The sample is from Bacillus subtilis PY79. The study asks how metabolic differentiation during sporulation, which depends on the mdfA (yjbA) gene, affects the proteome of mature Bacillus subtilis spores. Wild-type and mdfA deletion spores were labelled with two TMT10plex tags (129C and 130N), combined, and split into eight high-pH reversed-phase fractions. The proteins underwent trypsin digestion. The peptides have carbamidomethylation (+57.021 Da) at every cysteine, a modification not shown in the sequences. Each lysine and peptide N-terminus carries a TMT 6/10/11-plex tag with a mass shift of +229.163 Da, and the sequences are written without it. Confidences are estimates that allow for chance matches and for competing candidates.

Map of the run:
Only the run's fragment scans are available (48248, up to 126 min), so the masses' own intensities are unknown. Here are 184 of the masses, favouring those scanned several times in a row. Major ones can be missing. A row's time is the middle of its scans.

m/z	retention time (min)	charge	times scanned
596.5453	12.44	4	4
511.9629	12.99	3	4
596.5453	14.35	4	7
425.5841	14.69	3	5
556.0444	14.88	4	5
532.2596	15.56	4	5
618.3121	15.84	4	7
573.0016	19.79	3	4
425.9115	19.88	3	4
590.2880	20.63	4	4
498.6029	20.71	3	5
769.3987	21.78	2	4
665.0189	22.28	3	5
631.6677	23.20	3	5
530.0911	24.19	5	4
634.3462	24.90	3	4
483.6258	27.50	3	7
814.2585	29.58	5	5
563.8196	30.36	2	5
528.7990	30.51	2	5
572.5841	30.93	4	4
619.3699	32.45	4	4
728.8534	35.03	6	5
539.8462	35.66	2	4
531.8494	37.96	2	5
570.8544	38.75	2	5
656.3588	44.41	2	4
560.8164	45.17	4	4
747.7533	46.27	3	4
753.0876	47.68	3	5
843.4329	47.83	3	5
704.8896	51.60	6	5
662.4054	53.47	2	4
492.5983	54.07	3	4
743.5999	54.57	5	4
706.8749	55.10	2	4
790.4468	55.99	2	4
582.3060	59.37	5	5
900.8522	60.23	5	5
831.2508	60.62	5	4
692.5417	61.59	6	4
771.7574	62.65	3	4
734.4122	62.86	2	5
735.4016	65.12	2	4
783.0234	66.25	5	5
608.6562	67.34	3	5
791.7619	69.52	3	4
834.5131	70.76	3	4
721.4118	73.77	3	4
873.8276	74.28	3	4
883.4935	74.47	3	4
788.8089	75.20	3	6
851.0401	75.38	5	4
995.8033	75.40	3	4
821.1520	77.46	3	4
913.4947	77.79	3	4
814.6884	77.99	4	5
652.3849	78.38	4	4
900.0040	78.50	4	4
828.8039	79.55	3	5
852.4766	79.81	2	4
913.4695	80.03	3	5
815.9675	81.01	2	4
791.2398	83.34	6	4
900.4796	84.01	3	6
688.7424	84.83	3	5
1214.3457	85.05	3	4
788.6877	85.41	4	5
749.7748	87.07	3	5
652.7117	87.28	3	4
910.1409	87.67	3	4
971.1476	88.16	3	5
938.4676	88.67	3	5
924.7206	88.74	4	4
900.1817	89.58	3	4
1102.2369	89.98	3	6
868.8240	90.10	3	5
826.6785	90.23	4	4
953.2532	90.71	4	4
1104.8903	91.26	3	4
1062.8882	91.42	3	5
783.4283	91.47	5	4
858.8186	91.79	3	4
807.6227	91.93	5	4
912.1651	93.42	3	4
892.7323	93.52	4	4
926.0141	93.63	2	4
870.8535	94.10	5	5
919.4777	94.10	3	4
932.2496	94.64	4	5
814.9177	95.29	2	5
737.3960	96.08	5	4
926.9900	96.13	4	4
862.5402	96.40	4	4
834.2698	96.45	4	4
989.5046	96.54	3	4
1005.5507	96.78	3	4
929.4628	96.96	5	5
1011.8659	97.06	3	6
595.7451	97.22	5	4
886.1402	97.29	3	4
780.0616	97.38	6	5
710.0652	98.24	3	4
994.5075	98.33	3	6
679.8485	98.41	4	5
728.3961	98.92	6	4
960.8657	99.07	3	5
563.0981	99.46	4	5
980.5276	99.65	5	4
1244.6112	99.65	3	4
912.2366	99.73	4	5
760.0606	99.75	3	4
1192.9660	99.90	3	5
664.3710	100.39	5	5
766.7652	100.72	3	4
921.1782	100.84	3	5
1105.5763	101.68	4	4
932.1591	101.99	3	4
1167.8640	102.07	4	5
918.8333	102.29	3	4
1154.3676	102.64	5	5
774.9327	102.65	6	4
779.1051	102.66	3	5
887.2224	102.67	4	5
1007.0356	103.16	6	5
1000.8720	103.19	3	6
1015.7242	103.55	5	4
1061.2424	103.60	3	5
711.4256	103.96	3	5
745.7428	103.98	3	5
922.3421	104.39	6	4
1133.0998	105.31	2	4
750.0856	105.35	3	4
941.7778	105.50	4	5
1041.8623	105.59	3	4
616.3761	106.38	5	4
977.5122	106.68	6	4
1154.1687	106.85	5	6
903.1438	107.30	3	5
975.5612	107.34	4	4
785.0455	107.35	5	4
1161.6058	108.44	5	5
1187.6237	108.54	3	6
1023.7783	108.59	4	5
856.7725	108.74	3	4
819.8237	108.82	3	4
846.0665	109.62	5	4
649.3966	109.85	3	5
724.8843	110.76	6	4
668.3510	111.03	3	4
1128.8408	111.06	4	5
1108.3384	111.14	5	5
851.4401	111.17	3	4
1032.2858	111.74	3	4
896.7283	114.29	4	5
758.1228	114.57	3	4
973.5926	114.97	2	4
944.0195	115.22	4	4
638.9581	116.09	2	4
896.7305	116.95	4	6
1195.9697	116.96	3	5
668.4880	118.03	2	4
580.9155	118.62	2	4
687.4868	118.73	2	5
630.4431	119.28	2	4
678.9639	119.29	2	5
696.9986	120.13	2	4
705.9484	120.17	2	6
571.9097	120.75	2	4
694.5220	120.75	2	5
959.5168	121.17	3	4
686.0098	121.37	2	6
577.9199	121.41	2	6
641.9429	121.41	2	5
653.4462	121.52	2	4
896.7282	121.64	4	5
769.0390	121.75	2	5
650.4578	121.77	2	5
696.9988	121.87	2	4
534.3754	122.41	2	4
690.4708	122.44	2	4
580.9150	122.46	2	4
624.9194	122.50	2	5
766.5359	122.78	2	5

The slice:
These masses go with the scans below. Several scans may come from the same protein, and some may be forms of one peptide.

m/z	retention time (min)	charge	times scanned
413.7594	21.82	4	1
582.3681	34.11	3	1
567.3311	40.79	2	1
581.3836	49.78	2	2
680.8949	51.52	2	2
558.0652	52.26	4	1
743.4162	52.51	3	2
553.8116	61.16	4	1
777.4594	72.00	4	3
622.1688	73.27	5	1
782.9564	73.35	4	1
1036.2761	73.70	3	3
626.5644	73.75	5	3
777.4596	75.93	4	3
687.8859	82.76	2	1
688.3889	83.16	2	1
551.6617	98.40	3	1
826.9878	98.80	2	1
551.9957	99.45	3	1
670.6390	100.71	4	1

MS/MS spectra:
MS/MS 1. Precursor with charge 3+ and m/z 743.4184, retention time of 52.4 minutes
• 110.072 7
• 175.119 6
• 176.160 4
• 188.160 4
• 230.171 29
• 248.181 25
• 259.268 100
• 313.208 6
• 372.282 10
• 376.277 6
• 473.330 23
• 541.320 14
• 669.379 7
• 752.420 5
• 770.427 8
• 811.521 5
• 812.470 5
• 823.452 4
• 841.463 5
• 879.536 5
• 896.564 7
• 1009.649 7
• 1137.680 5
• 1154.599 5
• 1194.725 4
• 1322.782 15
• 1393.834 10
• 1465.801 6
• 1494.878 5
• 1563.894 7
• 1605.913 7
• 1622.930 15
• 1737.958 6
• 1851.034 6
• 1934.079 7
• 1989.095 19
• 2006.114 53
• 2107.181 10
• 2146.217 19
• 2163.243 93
Rank 1: M[Oxidation]IDGATAQNALNHIKR at M+1
Match probability: 99%
Protein: Dihydrolipoyllysine-residue acetyltransferase component of pyruvate dehydrogenase complex (pdhC, P21883)
Fragment assignments: {"110.072": "immonium H", "175.119": "y1", "230.171": "intact tag", "541.320": "b3-CH4SO", "669.379": "b5-CH4SO", "770.427": "b6-CH4SO", "841.463": "b7-CH4SO", "879.536": "y5-NH3", "896.564": "y5", "1009.649": "y6", "1154.599": "b10-CH4SO", "1194.725": "y8", "1322.782": "y9", "1393.834": "y10", "1494.878": "y11", "1605.913": "y13-NH3", "1622.930": "y13", "1737.958": "y14", "1851.034": "y15"}

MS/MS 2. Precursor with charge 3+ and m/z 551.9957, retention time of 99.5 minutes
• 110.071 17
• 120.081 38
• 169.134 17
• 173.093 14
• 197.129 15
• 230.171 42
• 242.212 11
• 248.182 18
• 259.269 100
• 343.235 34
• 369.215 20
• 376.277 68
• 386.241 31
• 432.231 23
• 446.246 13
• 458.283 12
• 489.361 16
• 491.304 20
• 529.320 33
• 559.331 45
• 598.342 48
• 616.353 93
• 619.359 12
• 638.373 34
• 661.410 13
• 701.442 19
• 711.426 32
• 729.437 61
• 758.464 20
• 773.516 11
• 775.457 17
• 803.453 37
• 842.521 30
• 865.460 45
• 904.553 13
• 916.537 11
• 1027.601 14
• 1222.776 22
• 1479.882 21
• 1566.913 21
Rank 1: DTIPFLVFDK at M+1
Match probability: 99%
Protein: Spore coat protein Y (cotY, Q08311)
Fragment assignments: {"120.081": "immonium F", "230.171": "intact tag", "376.277": "y1", "446.246": "b2", "491.304": "y2", "559.331": "b3", "638.373": "y3", "775.457": "a5", "803.453": "b5", "916.537": "b6"}

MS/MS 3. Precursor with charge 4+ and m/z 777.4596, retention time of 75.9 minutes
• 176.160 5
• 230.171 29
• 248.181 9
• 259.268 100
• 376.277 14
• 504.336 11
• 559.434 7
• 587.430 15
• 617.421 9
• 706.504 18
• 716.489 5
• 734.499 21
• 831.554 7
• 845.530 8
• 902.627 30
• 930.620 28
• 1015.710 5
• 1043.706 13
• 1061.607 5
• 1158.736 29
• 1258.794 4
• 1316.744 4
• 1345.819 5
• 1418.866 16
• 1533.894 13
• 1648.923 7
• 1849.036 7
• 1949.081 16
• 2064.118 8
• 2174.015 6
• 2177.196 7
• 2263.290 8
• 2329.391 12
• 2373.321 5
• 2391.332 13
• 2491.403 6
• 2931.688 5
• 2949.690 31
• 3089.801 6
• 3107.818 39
Rank 1: KFPVLNTSIDDKTDEVIQK
Match probability: 99%
Protein: Dihydrolipoyllysine-residue acetyltransferase component of pyruvate dehydrogenase complex (pdhC, P21883)
Fragment assignments: {"230.171": "intact tag", "376.277": "y1", "504.336": "y2", "559.434": "a1", "587.430": "b1", "617.421": "y3", "706.504": "a2", "716.489": "y4", "734.499": "b2", "831.554": "b3", "845.530": "y5", "902.627": "a4", "930.620": "b4", "1015.710": "a5", "1043.706": "b5", "1061.607": "y7", "1258.794": "b7", "1345.819": "b8", "1418.866": "y8", "1533.894": "y9", "1648.923": "y10", "1849.036": "y12", "2064.118": "y14", "2177.196": "y15", "2373.321": "y17", "2391.332": "b15"}

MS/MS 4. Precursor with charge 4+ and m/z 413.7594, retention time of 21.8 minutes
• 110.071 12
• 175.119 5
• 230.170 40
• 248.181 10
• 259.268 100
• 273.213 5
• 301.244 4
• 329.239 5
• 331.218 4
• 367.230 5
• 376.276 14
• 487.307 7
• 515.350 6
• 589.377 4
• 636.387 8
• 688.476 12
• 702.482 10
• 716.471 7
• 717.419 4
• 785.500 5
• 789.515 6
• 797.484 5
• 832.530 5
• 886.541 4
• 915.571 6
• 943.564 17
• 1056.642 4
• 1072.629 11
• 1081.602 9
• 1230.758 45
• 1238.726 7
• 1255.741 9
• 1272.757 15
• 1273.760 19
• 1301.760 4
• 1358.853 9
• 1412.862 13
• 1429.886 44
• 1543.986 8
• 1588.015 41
Rank 1: EKM[Oxidation]SGIRK
Match probability: 90%
Protein: Dihydrolipoyllysine-residue acetyltransferase component of pyruvate dehydrogenase complex (pdhC, P21883)
Fragment assignments: {"230.170": "intact tag", "331.218": "a1", "376.276": "y1", "515.350": "y2-NH3", "688.476": "a2", "702.482": "y4", "716.471": "b2", "789.515": "y5", "886.541": "b4-CH4SO", "943.564": "b5-CH4SO", "1056.642": "b6-CH4SO"}

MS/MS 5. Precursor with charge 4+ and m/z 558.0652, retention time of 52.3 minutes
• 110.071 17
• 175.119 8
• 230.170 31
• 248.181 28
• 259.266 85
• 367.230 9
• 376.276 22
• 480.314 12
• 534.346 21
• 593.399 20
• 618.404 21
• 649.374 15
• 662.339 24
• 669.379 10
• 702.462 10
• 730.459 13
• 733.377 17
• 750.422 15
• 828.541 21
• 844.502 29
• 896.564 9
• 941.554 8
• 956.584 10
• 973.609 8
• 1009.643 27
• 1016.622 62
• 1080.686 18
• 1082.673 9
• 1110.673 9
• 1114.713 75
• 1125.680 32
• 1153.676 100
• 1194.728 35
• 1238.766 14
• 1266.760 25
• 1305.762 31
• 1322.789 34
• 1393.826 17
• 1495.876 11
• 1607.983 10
Rank 1: M[Oxidation]IDGATAQNALNHIKR at M+2
Match probability: 99%
Protein: Dihydrolipoyllysine-residue acetyltransferase component of pyruvate dehydrogenase complex (pdhC, P21883)
Fragment assignments: {"110.071": "immonium H", "175.119": "y1", "230.170": "intact tag", "662.339": "b4", "669.379": "b5-CH4SO", "733.377": "b5", "896.564": "y5", "1009.643": "y6", "1080.686": "y7", "1194.728": "y8", "1305.762": "y9-NH3", "1322.789": "y9", "1393.826": "y10"}

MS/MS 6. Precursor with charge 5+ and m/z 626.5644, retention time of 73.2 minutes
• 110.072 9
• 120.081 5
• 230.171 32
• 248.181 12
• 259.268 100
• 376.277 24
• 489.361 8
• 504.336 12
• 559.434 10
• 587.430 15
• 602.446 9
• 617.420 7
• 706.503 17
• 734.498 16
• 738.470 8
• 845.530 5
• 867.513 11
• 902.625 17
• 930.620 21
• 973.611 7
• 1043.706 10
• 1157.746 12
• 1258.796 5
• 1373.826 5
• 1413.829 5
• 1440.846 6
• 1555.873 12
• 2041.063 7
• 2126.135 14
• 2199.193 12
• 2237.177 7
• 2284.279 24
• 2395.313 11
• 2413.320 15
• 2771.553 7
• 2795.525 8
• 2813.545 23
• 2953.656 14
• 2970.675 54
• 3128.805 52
Relative to scan 3, the neutral mass is about 21.98 Da heavier. Recurring here: scan 3's b2, b4, b5, b7, y1, y2, y3 and y5. Shifted by that mass: scan 3's b15 to 2413.320, y8 to 1440.846, y9 to 1555.873, y15 to 2199.193, y17 to 2395.313.
Rank 1: KFPVLNTSIDDKTDEVIQK, carrying a sodium ion in place of a proton (+21.982 Da) at an undetermined site
Match probability: 90%
Protein: Dihydrolipoyllysine-residue acetyltransferase component of pyruvate dehydrogenase complex (pdhC, P21883)
Fragment assignments: {"120.081": "immonium F", "230.171": "intact tag", "376.277": "y1", "504.336": "y2", "559.434": "a1", "587.430": "b1", "617.420": "y3", "706.503": "a2", "734.498": "b2", "845.530": "y5", "902.625": "a4", "930.620": "b4", "1043.706": "b5", "1157.746": "b6", "1258.796": "b7", "1440.846": "y8", "1555.873": "y9", "2199.193": "y15", "2284.279": "b14", "2395.313": "y17", "2413.320": "b15", "3128.805": "prec"}

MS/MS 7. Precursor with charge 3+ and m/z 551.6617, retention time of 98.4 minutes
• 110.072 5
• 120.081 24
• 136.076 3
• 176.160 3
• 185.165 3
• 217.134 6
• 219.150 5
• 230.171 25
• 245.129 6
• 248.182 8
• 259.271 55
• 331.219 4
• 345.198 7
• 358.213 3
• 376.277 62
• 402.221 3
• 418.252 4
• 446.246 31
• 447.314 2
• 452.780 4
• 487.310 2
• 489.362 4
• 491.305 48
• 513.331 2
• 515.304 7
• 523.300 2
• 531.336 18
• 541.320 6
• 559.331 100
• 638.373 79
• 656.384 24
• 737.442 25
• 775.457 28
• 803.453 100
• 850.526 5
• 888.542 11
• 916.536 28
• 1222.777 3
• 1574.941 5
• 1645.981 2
Rank 1: DTIPFLVFDK
Match probability: 99%
Protein: Spore coat protein Y (cotY, Q08311)
Fragment assignments: {"120.081": "immonium F", "217.134": "PF-CO internal", "230.171": "intact tag", "245.129": "PF internal", "345.198": "b1", "358.213": "IPF internal", "376.277": "y1", "418.252": "a2", "446.246": "b2", "491.305": "y2", "531.336": "a3", "541.320": "b3-H2O", "559.331": "b3", "638.373": "y3", "656.384": "b4", "737.442": "y4", "775.457": "a5", "803.453": "b5", "850.526": "y5", "888.542": "a6", "916.536": "b6"}

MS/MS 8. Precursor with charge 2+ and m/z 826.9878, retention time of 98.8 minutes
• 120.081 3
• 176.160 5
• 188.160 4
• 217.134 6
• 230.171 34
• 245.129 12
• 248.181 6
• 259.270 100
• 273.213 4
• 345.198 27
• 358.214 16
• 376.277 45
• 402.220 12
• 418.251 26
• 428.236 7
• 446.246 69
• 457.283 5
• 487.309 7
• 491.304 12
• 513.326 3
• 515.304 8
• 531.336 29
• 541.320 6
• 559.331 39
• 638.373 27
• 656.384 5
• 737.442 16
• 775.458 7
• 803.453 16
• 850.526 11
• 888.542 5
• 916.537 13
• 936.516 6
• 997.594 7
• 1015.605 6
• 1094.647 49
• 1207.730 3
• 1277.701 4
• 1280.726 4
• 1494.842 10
The same neutral mass as scan 7, at another charge and at about the same time. Shared peaks include scan 7's b4, b5, b6, y1, y2, y3, y4 and y5.
Rank 1: DTIPFLVFDK
Match probability: 99%
Protein: Spore coat protein Y (cotY, Q08311)
Fragment assignments: {"120.081": "immonium F", "217.134": "PF-CO internal", "230.171": "intact tag", "245.129": "PF internal", "345.198": "b1", "358.214": "IPF internal", "376.277": "y1", "418.251": "a2", "428.236": "b2-H2O", "446.246": "b2", "457.283": "PFLV internal", "491.304": "y2", "531.336": "a3", "541.320": "b3-H2O", "559.331": "b3", "638.373": "y3", "656.384": "b4", "737.442": "y4", "775.458": "a5", "803.453": "b5", "850.526": "y5", "888.542": "a6", "916.537": "b6", "997.594": "y6", "1015.605": "b7", "1094.647": "y7", "1207.730": "y8", "1277.701": "b9"}

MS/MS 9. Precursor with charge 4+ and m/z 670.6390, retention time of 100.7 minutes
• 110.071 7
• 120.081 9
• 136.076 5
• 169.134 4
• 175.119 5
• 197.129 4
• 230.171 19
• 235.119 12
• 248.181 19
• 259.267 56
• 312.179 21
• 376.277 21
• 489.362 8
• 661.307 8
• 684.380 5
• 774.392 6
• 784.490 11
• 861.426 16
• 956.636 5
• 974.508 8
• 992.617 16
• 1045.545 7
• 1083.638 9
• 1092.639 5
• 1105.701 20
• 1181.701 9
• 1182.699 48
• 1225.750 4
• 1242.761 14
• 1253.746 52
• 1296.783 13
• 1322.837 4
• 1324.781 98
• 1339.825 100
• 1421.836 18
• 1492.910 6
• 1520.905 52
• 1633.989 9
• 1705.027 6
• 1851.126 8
Rank 1: AIVRDGEIVAAPVLALSLSFDHR at M+1
Match probability: 99%
Protein: Dihydrolipoyllysine-residue acetyltransferase component of pyruvate dehydrogenase complex (pdhC, P21883)
Fragment assignments: {"110.071": "immonium H", "120.081": "immonium F", "169.134": "PV-CO internal", "175.119": "y1", "197.129": "PV internal", "230.171": "intact tag", "312.179": "y2", "661.307": "y5", "774.392": "y6", "784.490": "b5", "861.426": "y7", "974.508": "y8", "1045.545": "y9", "1083.638": "b8", "1182.699": "b9", "1225.750": "a10", "1253.746": "b10", "1296.783": "a11", "1324.781": "b11", "1421.836": "b12", "1492.910": "a13", "1520.905": "b13", "1633.989": "b14", "1705.027": "b15"}

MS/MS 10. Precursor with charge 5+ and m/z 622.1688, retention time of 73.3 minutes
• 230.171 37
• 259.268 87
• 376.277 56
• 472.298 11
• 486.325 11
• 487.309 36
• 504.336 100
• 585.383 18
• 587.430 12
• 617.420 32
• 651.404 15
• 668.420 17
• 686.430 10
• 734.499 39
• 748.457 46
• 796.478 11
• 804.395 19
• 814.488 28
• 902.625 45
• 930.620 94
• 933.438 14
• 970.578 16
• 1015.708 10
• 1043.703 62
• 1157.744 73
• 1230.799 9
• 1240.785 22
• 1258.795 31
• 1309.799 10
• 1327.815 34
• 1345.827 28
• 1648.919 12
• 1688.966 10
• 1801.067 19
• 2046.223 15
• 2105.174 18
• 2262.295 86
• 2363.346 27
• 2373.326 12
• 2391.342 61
Same neutral mass as scan 3, at another charge, but 3 min earlier. Recurring here: scan 3's b7, b8, b15, y1, y2, y3, y10 and y17.
Rank 1: KFPVLNTSIDDKTDEVIQK
Match probability: 99%
Protein: Dihydrolipoyllysine-residue acetyltransferase component of pyruvate dehydrogenase complex (pdhC, P21883)
Fragment assignments: {"230.171": "intact tag", "376.277": "y1", "486.325": "y2-H2O", "487.309": "y2-NH3", "504.336": "y2", "587.430": "b1", "617.420": "y3", "734.499": "b2", "902.625": "a4", "930.620": "b4", "1015.708": "a5", "1043.703": "b5", "1157.744": "b6", "1230.799": "a7", "1240.785": "b7-H2O", "1258.795": "b7", "1327.815": "b8-H2O", "1345.827": "b8", "1648.919": "y10", "1688.966": "b11", "2046.223": "b12", "2262.295": "b14", "2363.346": "a15", "2373.326": "y17", "2391.342": "b15"}

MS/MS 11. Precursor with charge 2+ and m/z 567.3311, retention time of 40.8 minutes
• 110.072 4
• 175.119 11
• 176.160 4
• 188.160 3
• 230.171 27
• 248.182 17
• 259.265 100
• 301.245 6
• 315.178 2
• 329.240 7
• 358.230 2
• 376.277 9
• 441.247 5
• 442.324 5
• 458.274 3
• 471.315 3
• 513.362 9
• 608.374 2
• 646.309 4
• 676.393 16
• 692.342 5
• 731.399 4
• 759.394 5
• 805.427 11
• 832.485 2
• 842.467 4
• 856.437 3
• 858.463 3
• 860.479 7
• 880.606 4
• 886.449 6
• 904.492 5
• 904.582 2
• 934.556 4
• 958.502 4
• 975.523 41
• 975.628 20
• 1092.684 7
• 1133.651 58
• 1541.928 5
Rank 1: VIAM[Dioxidation]PSVR
Match probability: 90%
Protein: Dihydrolipoyllysine-residue acetyltransferase component of pyruvate dehydrogenase complex (pdhC, P21883)
Fragment assignments: {"175.119": "y1", "230.171": "intact tag", "301.245": "a1", "329.240": "b1", "441.247": "y4-NH3", "442.324": "b2", "458.274": "y4", "513.362": "b3", "676.393": "b4", "692.342": "y6", "805.427": "y7", "832.485": "a6", "842.467": "b6-H2O", "860.479": "b6"}

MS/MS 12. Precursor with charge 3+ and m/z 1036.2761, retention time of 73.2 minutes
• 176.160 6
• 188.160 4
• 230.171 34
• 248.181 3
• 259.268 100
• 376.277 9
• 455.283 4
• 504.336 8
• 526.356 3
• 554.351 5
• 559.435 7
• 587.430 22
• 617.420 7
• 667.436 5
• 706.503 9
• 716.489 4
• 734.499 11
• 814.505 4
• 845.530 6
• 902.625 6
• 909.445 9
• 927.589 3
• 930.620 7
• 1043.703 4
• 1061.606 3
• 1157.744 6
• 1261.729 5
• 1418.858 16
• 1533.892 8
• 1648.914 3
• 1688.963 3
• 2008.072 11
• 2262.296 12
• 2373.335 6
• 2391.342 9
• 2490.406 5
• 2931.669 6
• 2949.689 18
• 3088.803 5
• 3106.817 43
The same neutral mass as scan 10, in a different charge state and at about the same time. The peaks in common include that scan's b11, b14, b15, y1, y2, y3, y10 and y17.
Rank 1: KFPVLNTSIDDKTDEVIQK
Match probability: 99%
Protein: Dihydrolipoyllysine-residue acetyltransferase component of pyruvate dehydrogenase complex (pdhC, P21883)
Fragment assignments: {"230.171": "intact tag", "376.277": "y1", "504.336": "y2", "559.435": "a1", "587.430": "b1", "617.420": "y3", "706.503": "a2", "716.489": "y4", "734.499": "b2", "845.530": "y5", "902.625": "a4", "930.620": "b4", "1043.703": "b5", "1061.606": "y7", "1157.744": "b6", "1418.858": "y8", "1533.892": "y9", "1648.914": "y10", "1688.963": "b11", "2262.296": "b14", "2373.335": "y17", "2391.342": "b15", "2490.406": "b16", "3106.817": "prec"}

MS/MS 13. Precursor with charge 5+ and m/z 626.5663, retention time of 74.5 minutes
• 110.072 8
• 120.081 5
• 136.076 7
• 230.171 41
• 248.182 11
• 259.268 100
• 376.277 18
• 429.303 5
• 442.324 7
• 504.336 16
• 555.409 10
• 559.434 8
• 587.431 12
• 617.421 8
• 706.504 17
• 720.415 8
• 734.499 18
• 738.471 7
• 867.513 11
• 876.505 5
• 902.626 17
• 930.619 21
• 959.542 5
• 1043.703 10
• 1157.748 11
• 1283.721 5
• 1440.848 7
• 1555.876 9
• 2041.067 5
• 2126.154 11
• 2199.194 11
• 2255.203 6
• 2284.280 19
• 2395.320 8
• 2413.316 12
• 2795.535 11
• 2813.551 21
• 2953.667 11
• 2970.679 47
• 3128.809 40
The same precursor as scan 6. The peaks in common include that scan's b15, y1, y2, y3, y8, y9, y15 and y17.
Rank 1: KFPVLNTSIDDKTDEVIQK with a sodium ion in place of a proton (+21.982 Da); the site is not settled
Match probability: 90%
Protein: Dihydrolipoyllysine-residue acetyltransferase component of pyruvate dehydrogenase complex (pdhC, P21883)
Fragment assignments: {"120.081": "immonium F", "230.171": "intact tag", "376.277": "y1", "504.336": "y2", "559.434": "a1", "587.431": "b1", "617.421": "y3", "706.504": "a2", "734.499": "b2", "902.626": "a4", "930.619": "b4", "1043.703": "b5", "1157.748": "b6", "1440.848": "y8", "1555.876": "y9", "2199.194": "y15", "2284.280": "b14", "2395.320": "y17", "2413.316": "b15", "3128.809": "prec"}

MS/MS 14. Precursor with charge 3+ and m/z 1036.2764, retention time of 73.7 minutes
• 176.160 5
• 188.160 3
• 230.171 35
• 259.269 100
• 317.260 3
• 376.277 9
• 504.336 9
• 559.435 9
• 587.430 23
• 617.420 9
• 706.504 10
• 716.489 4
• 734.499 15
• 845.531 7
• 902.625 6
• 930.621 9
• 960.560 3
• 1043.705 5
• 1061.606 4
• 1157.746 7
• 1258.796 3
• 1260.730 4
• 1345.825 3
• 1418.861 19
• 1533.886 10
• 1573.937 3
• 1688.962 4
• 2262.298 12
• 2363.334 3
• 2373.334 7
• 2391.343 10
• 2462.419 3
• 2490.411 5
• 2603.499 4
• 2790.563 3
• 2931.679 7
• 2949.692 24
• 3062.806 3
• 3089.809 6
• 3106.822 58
The same neutral mass as scan 10, in a different charge state and at about the same time. Shared peaks include that scan's b8, b11, b14, b15, y1, y2, y3 and y17.
Rank 1: KFPVLNTSIDDKTDEVIQK
Match probability: 99%
Protein: Dihydrolipoyllysine-residue acetyltransferase component of pyruvate dehydrogenase complex (pdhC, P21883)
Fragment assignments: {"230.171": "intact tag", "376.277": "y1", "504.336": "y2", "559.435": "a1", "587.430": "b1", "617.420": "y3", "706.504": "a2", "716.489": "y4", "734.499": "b2", "845.531": "y5", "902.625": "a4", "930.621": "b4", "960.560": "y6", "1043.705": "b5", "1061.606": "y7", "1157.746": "b6", "1258.796": "b7", "1345.825": "b8", "1418.861": "y8", "1533.886": "y9", "1573.937": "b10", "1688.962": "b11", "2262.298": "b14", "2363.334": "a15", "2373.334": "y17", "2391.343": "b15", "2462.419": "a16", "2490.411": "b16", "2603.499": "b17", "3106.822": "prec"}

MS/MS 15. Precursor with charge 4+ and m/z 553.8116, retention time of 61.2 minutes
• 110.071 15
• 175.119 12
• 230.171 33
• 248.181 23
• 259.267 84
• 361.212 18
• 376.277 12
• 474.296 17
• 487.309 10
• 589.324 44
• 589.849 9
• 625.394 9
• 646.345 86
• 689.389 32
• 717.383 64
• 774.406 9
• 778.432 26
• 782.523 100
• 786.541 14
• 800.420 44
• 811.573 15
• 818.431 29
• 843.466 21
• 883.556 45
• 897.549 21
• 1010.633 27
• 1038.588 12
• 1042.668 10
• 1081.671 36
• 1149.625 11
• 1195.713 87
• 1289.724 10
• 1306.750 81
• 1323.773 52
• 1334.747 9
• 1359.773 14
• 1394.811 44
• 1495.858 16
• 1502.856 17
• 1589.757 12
Rank 1: MIDGATAQNALN[Deamidated]HIKR
Match probability: 99%
Protein: Dihydrolipoyllysine-residue acetyltransferase component of pyruvate dehydrogenase complex (pdhC, P21883)
Fragment assignments: {"110.071": "immonium H", "175.119": "y1", "230.171": "intact tag", "361.212": "b1", "474.296": "b2", "589.324": "b3", "589.849": "y8-NH3²⁺", "646.345": "b4", "689.389": "y10-NH3²⁺", "717.383": "b5", "782.523": "y4", "800.420": "b6-H2O", "818.431": "b6", "897.549": "y5", "1010.633": "y6", "1081.671": "y7", "1195.713": "y8", "1306.750": "y9-NH3", "1323.773": "y9", "1394.811": "y10", "1495.858": "y11"}

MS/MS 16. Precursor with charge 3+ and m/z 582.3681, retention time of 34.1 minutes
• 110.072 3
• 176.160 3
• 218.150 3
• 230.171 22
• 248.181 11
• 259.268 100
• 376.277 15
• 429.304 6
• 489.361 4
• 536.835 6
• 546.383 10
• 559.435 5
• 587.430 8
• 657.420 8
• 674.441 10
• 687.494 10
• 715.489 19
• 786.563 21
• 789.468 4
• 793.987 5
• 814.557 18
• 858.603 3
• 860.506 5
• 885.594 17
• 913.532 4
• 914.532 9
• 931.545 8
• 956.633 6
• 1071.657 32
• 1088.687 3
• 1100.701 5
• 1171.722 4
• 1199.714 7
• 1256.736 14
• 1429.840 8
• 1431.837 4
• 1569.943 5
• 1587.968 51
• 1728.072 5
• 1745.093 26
Rank 1: KQVAADQGIK
Match probability: 99%
Protein: Dihydrolipoyllysine-residue acetyltransferase component of pyruvate dehydrogenase complex (pdhC, P21883)
Fragment assignments: {"230.171": "intact tag", "376.277": "y1", "489.361": "y2", "546.383": "y3", "559.435": "a1", "587.430": "b1", "657.420": "y4-NH3", "674.441": "y4", "687.494": "a2", "715.489": "b2", "786.563": "a3", "789.468": "y5", "814.557": "b3", "860.506": "y6", "885.594": "b4", "913.532": "y7-H2O", "931.545": "y7", "956.633": "b5", "1071.657": "b6", "1171.722": "a7", "1199.714": "b7", "1256.736": "b8", "1745.093": "prec"}

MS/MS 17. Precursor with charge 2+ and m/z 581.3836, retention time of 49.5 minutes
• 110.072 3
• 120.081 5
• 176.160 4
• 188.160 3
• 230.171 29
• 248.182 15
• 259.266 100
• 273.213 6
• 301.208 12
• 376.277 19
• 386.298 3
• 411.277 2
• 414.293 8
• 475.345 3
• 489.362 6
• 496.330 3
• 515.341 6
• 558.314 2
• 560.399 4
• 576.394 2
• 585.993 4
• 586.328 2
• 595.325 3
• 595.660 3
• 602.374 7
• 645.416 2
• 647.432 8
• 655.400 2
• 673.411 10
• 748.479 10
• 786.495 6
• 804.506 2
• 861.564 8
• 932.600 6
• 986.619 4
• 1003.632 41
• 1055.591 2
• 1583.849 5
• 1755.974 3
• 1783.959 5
Rank 1: ALTSALK
Match probability: 99%
Protein: Dihydrolipoyllysine-residue acetyltransferase component of pyruvate dehydrogenase complex (pdhC, P21883)
Fragment assignments: {"230.171": "intact tag", "273.213": "a1", "301.208": "b1", "376.277": "y1", "386.298": "a2", "414.293": "b2", "489.362": "y2", "515.341": "b3", "560.399": "y3", "602.374": "b4", "645.416": "a5", "647.432": "y4", "655.400": "b5-H2O", "673.411": "b5", "748.479": "y5", "786.495": "b6", "861.564": "y6"}

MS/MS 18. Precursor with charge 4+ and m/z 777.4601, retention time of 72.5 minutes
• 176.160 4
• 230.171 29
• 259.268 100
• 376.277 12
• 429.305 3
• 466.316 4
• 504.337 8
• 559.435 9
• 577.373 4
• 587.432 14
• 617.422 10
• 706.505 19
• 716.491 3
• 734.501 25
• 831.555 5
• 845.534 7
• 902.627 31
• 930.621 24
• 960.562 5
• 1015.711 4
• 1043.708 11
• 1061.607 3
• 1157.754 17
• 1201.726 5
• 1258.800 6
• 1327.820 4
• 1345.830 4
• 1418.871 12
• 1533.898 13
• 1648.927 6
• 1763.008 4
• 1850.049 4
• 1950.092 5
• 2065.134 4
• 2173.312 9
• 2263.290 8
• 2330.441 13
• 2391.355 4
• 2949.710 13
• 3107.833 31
Same precursor as scan 3, but 3 min earlier. The peaks in common include that scan's y2, y3, y4, y5, y7, y8, y9 and y10.
Rank 1: KFPVLNTSIDDKTDEVIQK
Match probability: 99%
Protein: Dihydrolipoyllysine-residue acetyltransferase component of pyruvate dehydrogenase complex (pdhC, P21883)
Fragment assignments: {"230.171": "intact tag", "376.277": "y1", "504.337": "y2", "559.435": "a1", "587.432": "b1", "617.422": "y3", "706.505": "a2", "716.491": "y4", "734.501": "b2", "831.555": "b3", "845.534": "y5", "902.627": "a4", "930.621": "b4", "960.562": "y6", "1015.711": "a5", "1043.708": "b5", "1061.607": "y7", "1157.754": "b6", "1258.800": "b7", "1327.820": "b8-H2O", "1345.830": "b8", "1418.871": "y8", "1533.898": "y9", "1648.927": "y10", "1950.092": "y13", "2391.355": "b15"}

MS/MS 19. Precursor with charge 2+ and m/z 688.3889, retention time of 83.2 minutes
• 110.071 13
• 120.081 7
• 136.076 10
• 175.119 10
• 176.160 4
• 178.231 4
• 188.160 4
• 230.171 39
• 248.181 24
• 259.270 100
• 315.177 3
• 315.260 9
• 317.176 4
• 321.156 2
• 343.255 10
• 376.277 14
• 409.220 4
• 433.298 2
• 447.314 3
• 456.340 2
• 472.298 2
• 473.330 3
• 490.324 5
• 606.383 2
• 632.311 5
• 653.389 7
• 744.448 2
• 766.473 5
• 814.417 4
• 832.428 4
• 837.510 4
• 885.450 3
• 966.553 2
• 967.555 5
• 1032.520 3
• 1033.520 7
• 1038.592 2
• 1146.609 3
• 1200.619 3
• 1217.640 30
Rank 1: LFYLAEAYR at M+1
Match probability: 99%
Protein: Carbamoyl phosphate synthase pyrimidine-specific large chain (pyrAB, P25994)
Fragment assignments: {"120.081": "immonium F", "136.076": "immonium Y", "175.119": "y1", "230.171": "intact tag", "315.260": "a1", "321.156": "y2-NH3", "343.255": "b1", "409.220": "y3", "490.324": "b2", "653.389": "b3", "766.473": "b4", "837.510": "b5", "885.450": "y7", "966.553": "b6", "967.555": "b6 isotope", "1032.520": "y8", "1033.520": "y8 isotope"}

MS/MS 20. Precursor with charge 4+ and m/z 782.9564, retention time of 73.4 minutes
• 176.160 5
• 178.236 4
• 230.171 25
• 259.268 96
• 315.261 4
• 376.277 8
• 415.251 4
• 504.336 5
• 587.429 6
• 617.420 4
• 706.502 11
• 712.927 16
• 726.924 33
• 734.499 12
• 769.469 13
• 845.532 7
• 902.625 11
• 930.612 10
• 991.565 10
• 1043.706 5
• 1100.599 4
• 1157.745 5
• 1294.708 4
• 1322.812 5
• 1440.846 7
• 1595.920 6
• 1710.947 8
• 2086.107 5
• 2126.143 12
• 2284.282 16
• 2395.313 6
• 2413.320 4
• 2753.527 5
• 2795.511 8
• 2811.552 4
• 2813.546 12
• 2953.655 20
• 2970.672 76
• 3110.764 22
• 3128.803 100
Same neutral mass as scan 13, at another charge. A modification may sit on another residue here, which would move the fragments between the two sites. Recurring here: that scan's b5, b6, b14, b15, y1, y2, y3 and y17.
Rank 1: KFPVLNTSIDDKTDEVIQK and a sodium ion in place of a proton (+21.982 Da), position not fixed by the fragments
Match probability: 90%
Protein: Dihydrolipoyllysine-residue acetyltransferase component of pyruvate dehydrogenase complex (pdhC, P21883)
Fragment assignments: {"230.171": "intact tag", "376.277": "y1", "504.336": "y2", "587.429": "b1", "617.420": "y3", "706.502": "a2", "734.499": "b2", "845.532": "y5", "902.625": "a4", "930.612": "b4", "1043.706": "b5", "1157.745": "b6", "1595.920": "b10", "1710.947": "b11", "2086.107": "y14", "2284.282": "b14", "2395.313": "y17", "2413.320": "b15", "2753.527": "b18", "3128.803": "prec"}

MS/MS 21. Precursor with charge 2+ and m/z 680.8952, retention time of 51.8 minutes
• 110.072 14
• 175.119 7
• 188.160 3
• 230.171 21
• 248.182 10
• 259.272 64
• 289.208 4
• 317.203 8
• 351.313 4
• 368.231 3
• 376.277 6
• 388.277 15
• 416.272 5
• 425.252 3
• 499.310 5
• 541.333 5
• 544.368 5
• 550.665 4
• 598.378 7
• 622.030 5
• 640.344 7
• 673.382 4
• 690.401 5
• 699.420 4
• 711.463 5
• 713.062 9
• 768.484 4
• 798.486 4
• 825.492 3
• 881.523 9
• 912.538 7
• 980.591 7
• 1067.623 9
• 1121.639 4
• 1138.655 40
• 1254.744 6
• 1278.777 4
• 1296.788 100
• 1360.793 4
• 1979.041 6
Rank 1: SVM[Oxidation]VLGSGPIR
Match probability: 90%
Protein: Carbamoyl phosphate synthase pyrimidine-specific large chain (pyrAB, P25994)
Fragment assignments: {"175.119": "y1", "230.171": "intact tag", "289.208": "a1", "317.203": "b1", "368.231": "y3-NH3", "388.277": "a2", "416.272": "b2", "425.252": "y4-NH3", "499.310": "b3-CH4SO", "598.378": "b4-CH4SO", "699.420": "y7", "711.463": "b5-CH4SO", "768.484": "b6-CH4SO", "798.486": "y8", "881.523": "y9-CH4SO", "912.538": "b8-CH4SO", "980.591": "y10-CH4SO", "1360.793": "prec"}

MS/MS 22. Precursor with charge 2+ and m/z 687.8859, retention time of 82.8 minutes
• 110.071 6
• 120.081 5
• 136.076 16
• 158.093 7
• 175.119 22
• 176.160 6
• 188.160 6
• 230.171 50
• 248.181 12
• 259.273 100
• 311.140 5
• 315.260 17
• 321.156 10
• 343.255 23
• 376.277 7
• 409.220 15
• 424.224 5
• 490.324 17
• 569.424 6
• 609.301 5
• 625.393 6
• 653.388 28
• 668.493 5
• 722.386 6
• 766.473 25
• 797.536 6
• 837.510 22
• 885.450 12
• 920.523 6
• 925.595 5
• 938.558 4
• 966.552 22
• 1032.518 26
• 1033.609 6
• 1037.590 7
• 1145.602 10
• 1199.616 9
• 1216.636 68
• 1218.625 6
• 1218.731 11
Rank 1: LFYLAEAYR
Match probability: 99%
Protein: Carbamoyl phosphate synthase pyrimidine-specific large chain (pyrAB, P25994)
Fragment assignments: {"120.081": "immonium F", "136.076": "immonium Y", "158.093": "y1-NH3", "175.119": "y1", "230.171": "intact tag", "311.140": "FY internal", "315.260": "a1", "321.156": "y2-NH3", "343.255": "b1", "409.220": "y3", "424.224": "FYL internal", "490.324": "b2", "609.301": "y5", "625.393": "a3", "653.388": "b3", "722.386": "y6", "766.473": "b4", "837.510": "b5", "885.450": "y7", "938.558": "a6", "966.552": "b6", "1032.518": "y8", "1037.590": "b7"}
Probable second peptide in the scan: LILVEQIYR (2+), giving b3 569.424, b4 668.493, b5 797.536, y7 920.523, b6 925.595, y8 1033.609

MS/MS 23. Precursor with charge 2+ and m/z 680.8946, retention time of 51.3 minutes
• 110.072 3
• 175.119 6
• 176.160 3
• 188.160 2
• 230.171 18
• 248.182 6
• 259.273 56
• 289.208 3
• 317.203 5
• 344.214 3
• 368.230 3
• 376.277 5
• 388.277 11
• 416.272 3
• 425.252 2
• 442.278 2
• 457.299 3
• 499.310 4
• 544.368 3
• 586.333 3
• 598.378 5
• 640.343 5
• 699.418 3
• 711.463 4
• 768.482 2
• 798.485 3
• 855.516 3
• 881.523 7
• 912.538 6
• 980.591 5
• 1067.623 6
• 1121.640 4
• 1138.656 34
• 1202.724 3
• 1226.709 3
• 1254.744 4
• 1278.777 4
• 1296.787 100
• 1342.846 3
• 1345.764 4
Same precursor as scan 21. The peaks in common include scan 21's b1, b2, y1, y7 and y8.
Rank 1: SVM[Oxidation]VLGSGPIR
Match probability: 90%
Protein: Carbamoyl phosphate synthase pyrimidine-specific large chain (pyrAB, P25994)
Fragment assignments: {"175.119": "y1", "230.171": "intact tag", "289.208": "a1", "317.203": "b1", "368.230": "y3-NH3", "388.277": "a2", "416.272": "b2", "425.252": "y4-NH3", "442.278": "y4", "499.310": "b3-CH4SO", "586.333": "y6", "598.378": "b4-CH4SO", "699.418": "y7", "711.463": "b5-CH4SO", "768.482": "b6-CH4SO", "798.485": "y8", "855.516": "b7-CH4SO", "881.523": "y9-CH4SO", "912.538": "b8-CH4SO", "980.591": "y10-CH4SO"}

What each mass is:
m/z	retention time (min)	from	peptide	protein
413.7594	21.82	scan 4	EKM[Oxidation]SGIRK	pdhC
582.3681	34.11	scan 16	KQVAADQGIK	pdhC
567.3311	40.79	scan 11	VIAM[Dioxidation]PSVR	pdhC
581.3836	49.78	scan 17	ALTSALK	pdhC
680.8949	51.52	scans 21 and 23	SVM[Oxidation]VLGSGPIR	pyrAB
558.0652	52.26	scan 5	M[Oxidation]IDGATAQNALNHIKR at M+2	pdhC
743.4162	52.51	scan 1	M[Oxidation]IDGATAQNALNHIKR at M+1	pdhC
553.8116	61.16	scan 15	MIDGATAQNALN[Deamidated]HIKR	pdhC
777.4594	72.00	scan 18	KFPVLNTSIDDKTDEVIQK	pdhC
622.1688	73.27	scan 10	KFPVLNTSIDDKTDEVIQK	pdhC
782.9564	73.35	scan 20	KFPVLNTSIDDKTDEVIQK, carrying a sodium ion in place of a proton (+21.982 Da) at an undetermined site	pdhC
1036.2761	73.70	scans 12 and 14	KFPVLNTSIDDKTDEVIQK	pdhC
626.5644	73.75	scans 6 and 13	KFPVLNTSIDDKTDEVIQK plus a sodium ion in place of a proton (+21.982 Da), site not determined	pdhC
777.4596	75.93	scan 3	KFPVLNTSIDDKTDEVIQK	pdhC
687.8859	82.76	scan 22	LFYLAEAYR	pyrAB
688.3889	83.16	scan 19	LFYLAEAYR at M+1	pyrAB
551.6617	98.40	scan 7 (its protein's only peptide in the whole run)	DTIPFLVFDK	cotY (rests on one peptide)
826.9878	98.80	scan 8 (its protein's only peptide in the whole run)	DTIPFLVFDK	cotY (rests on one peptide)
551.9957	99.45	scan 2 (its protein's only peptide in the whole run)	DTIPFLVFDK at M+1	cotY (rests on one peptide)
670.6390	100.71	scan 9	AIVRDGEIVAAPVLALSLSFDHR at M+1	pdhC

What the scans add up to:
- Scans 1, 3, 4, 5, 6, 9, 10, 11, 12, 13, 14, 15, 16, 17, 18 and 20: 7 peptides of Dihydrolipoyllysine-residue acetyltransferase component of pyruvate dehydrogenase complex (pdhC, P21883). These scans cover residues 140-147, 215-222, 257-266, 276-301 and 392-430 of its 442 residues.
- Scans 19, 21, 22 and 23: 2 peptides of Carbamoyl phosphate synthase pyrimidine-specific large chain (pyrAB, P25994). These scans cover residues 432-440 and 553-563 of its 1071 residues.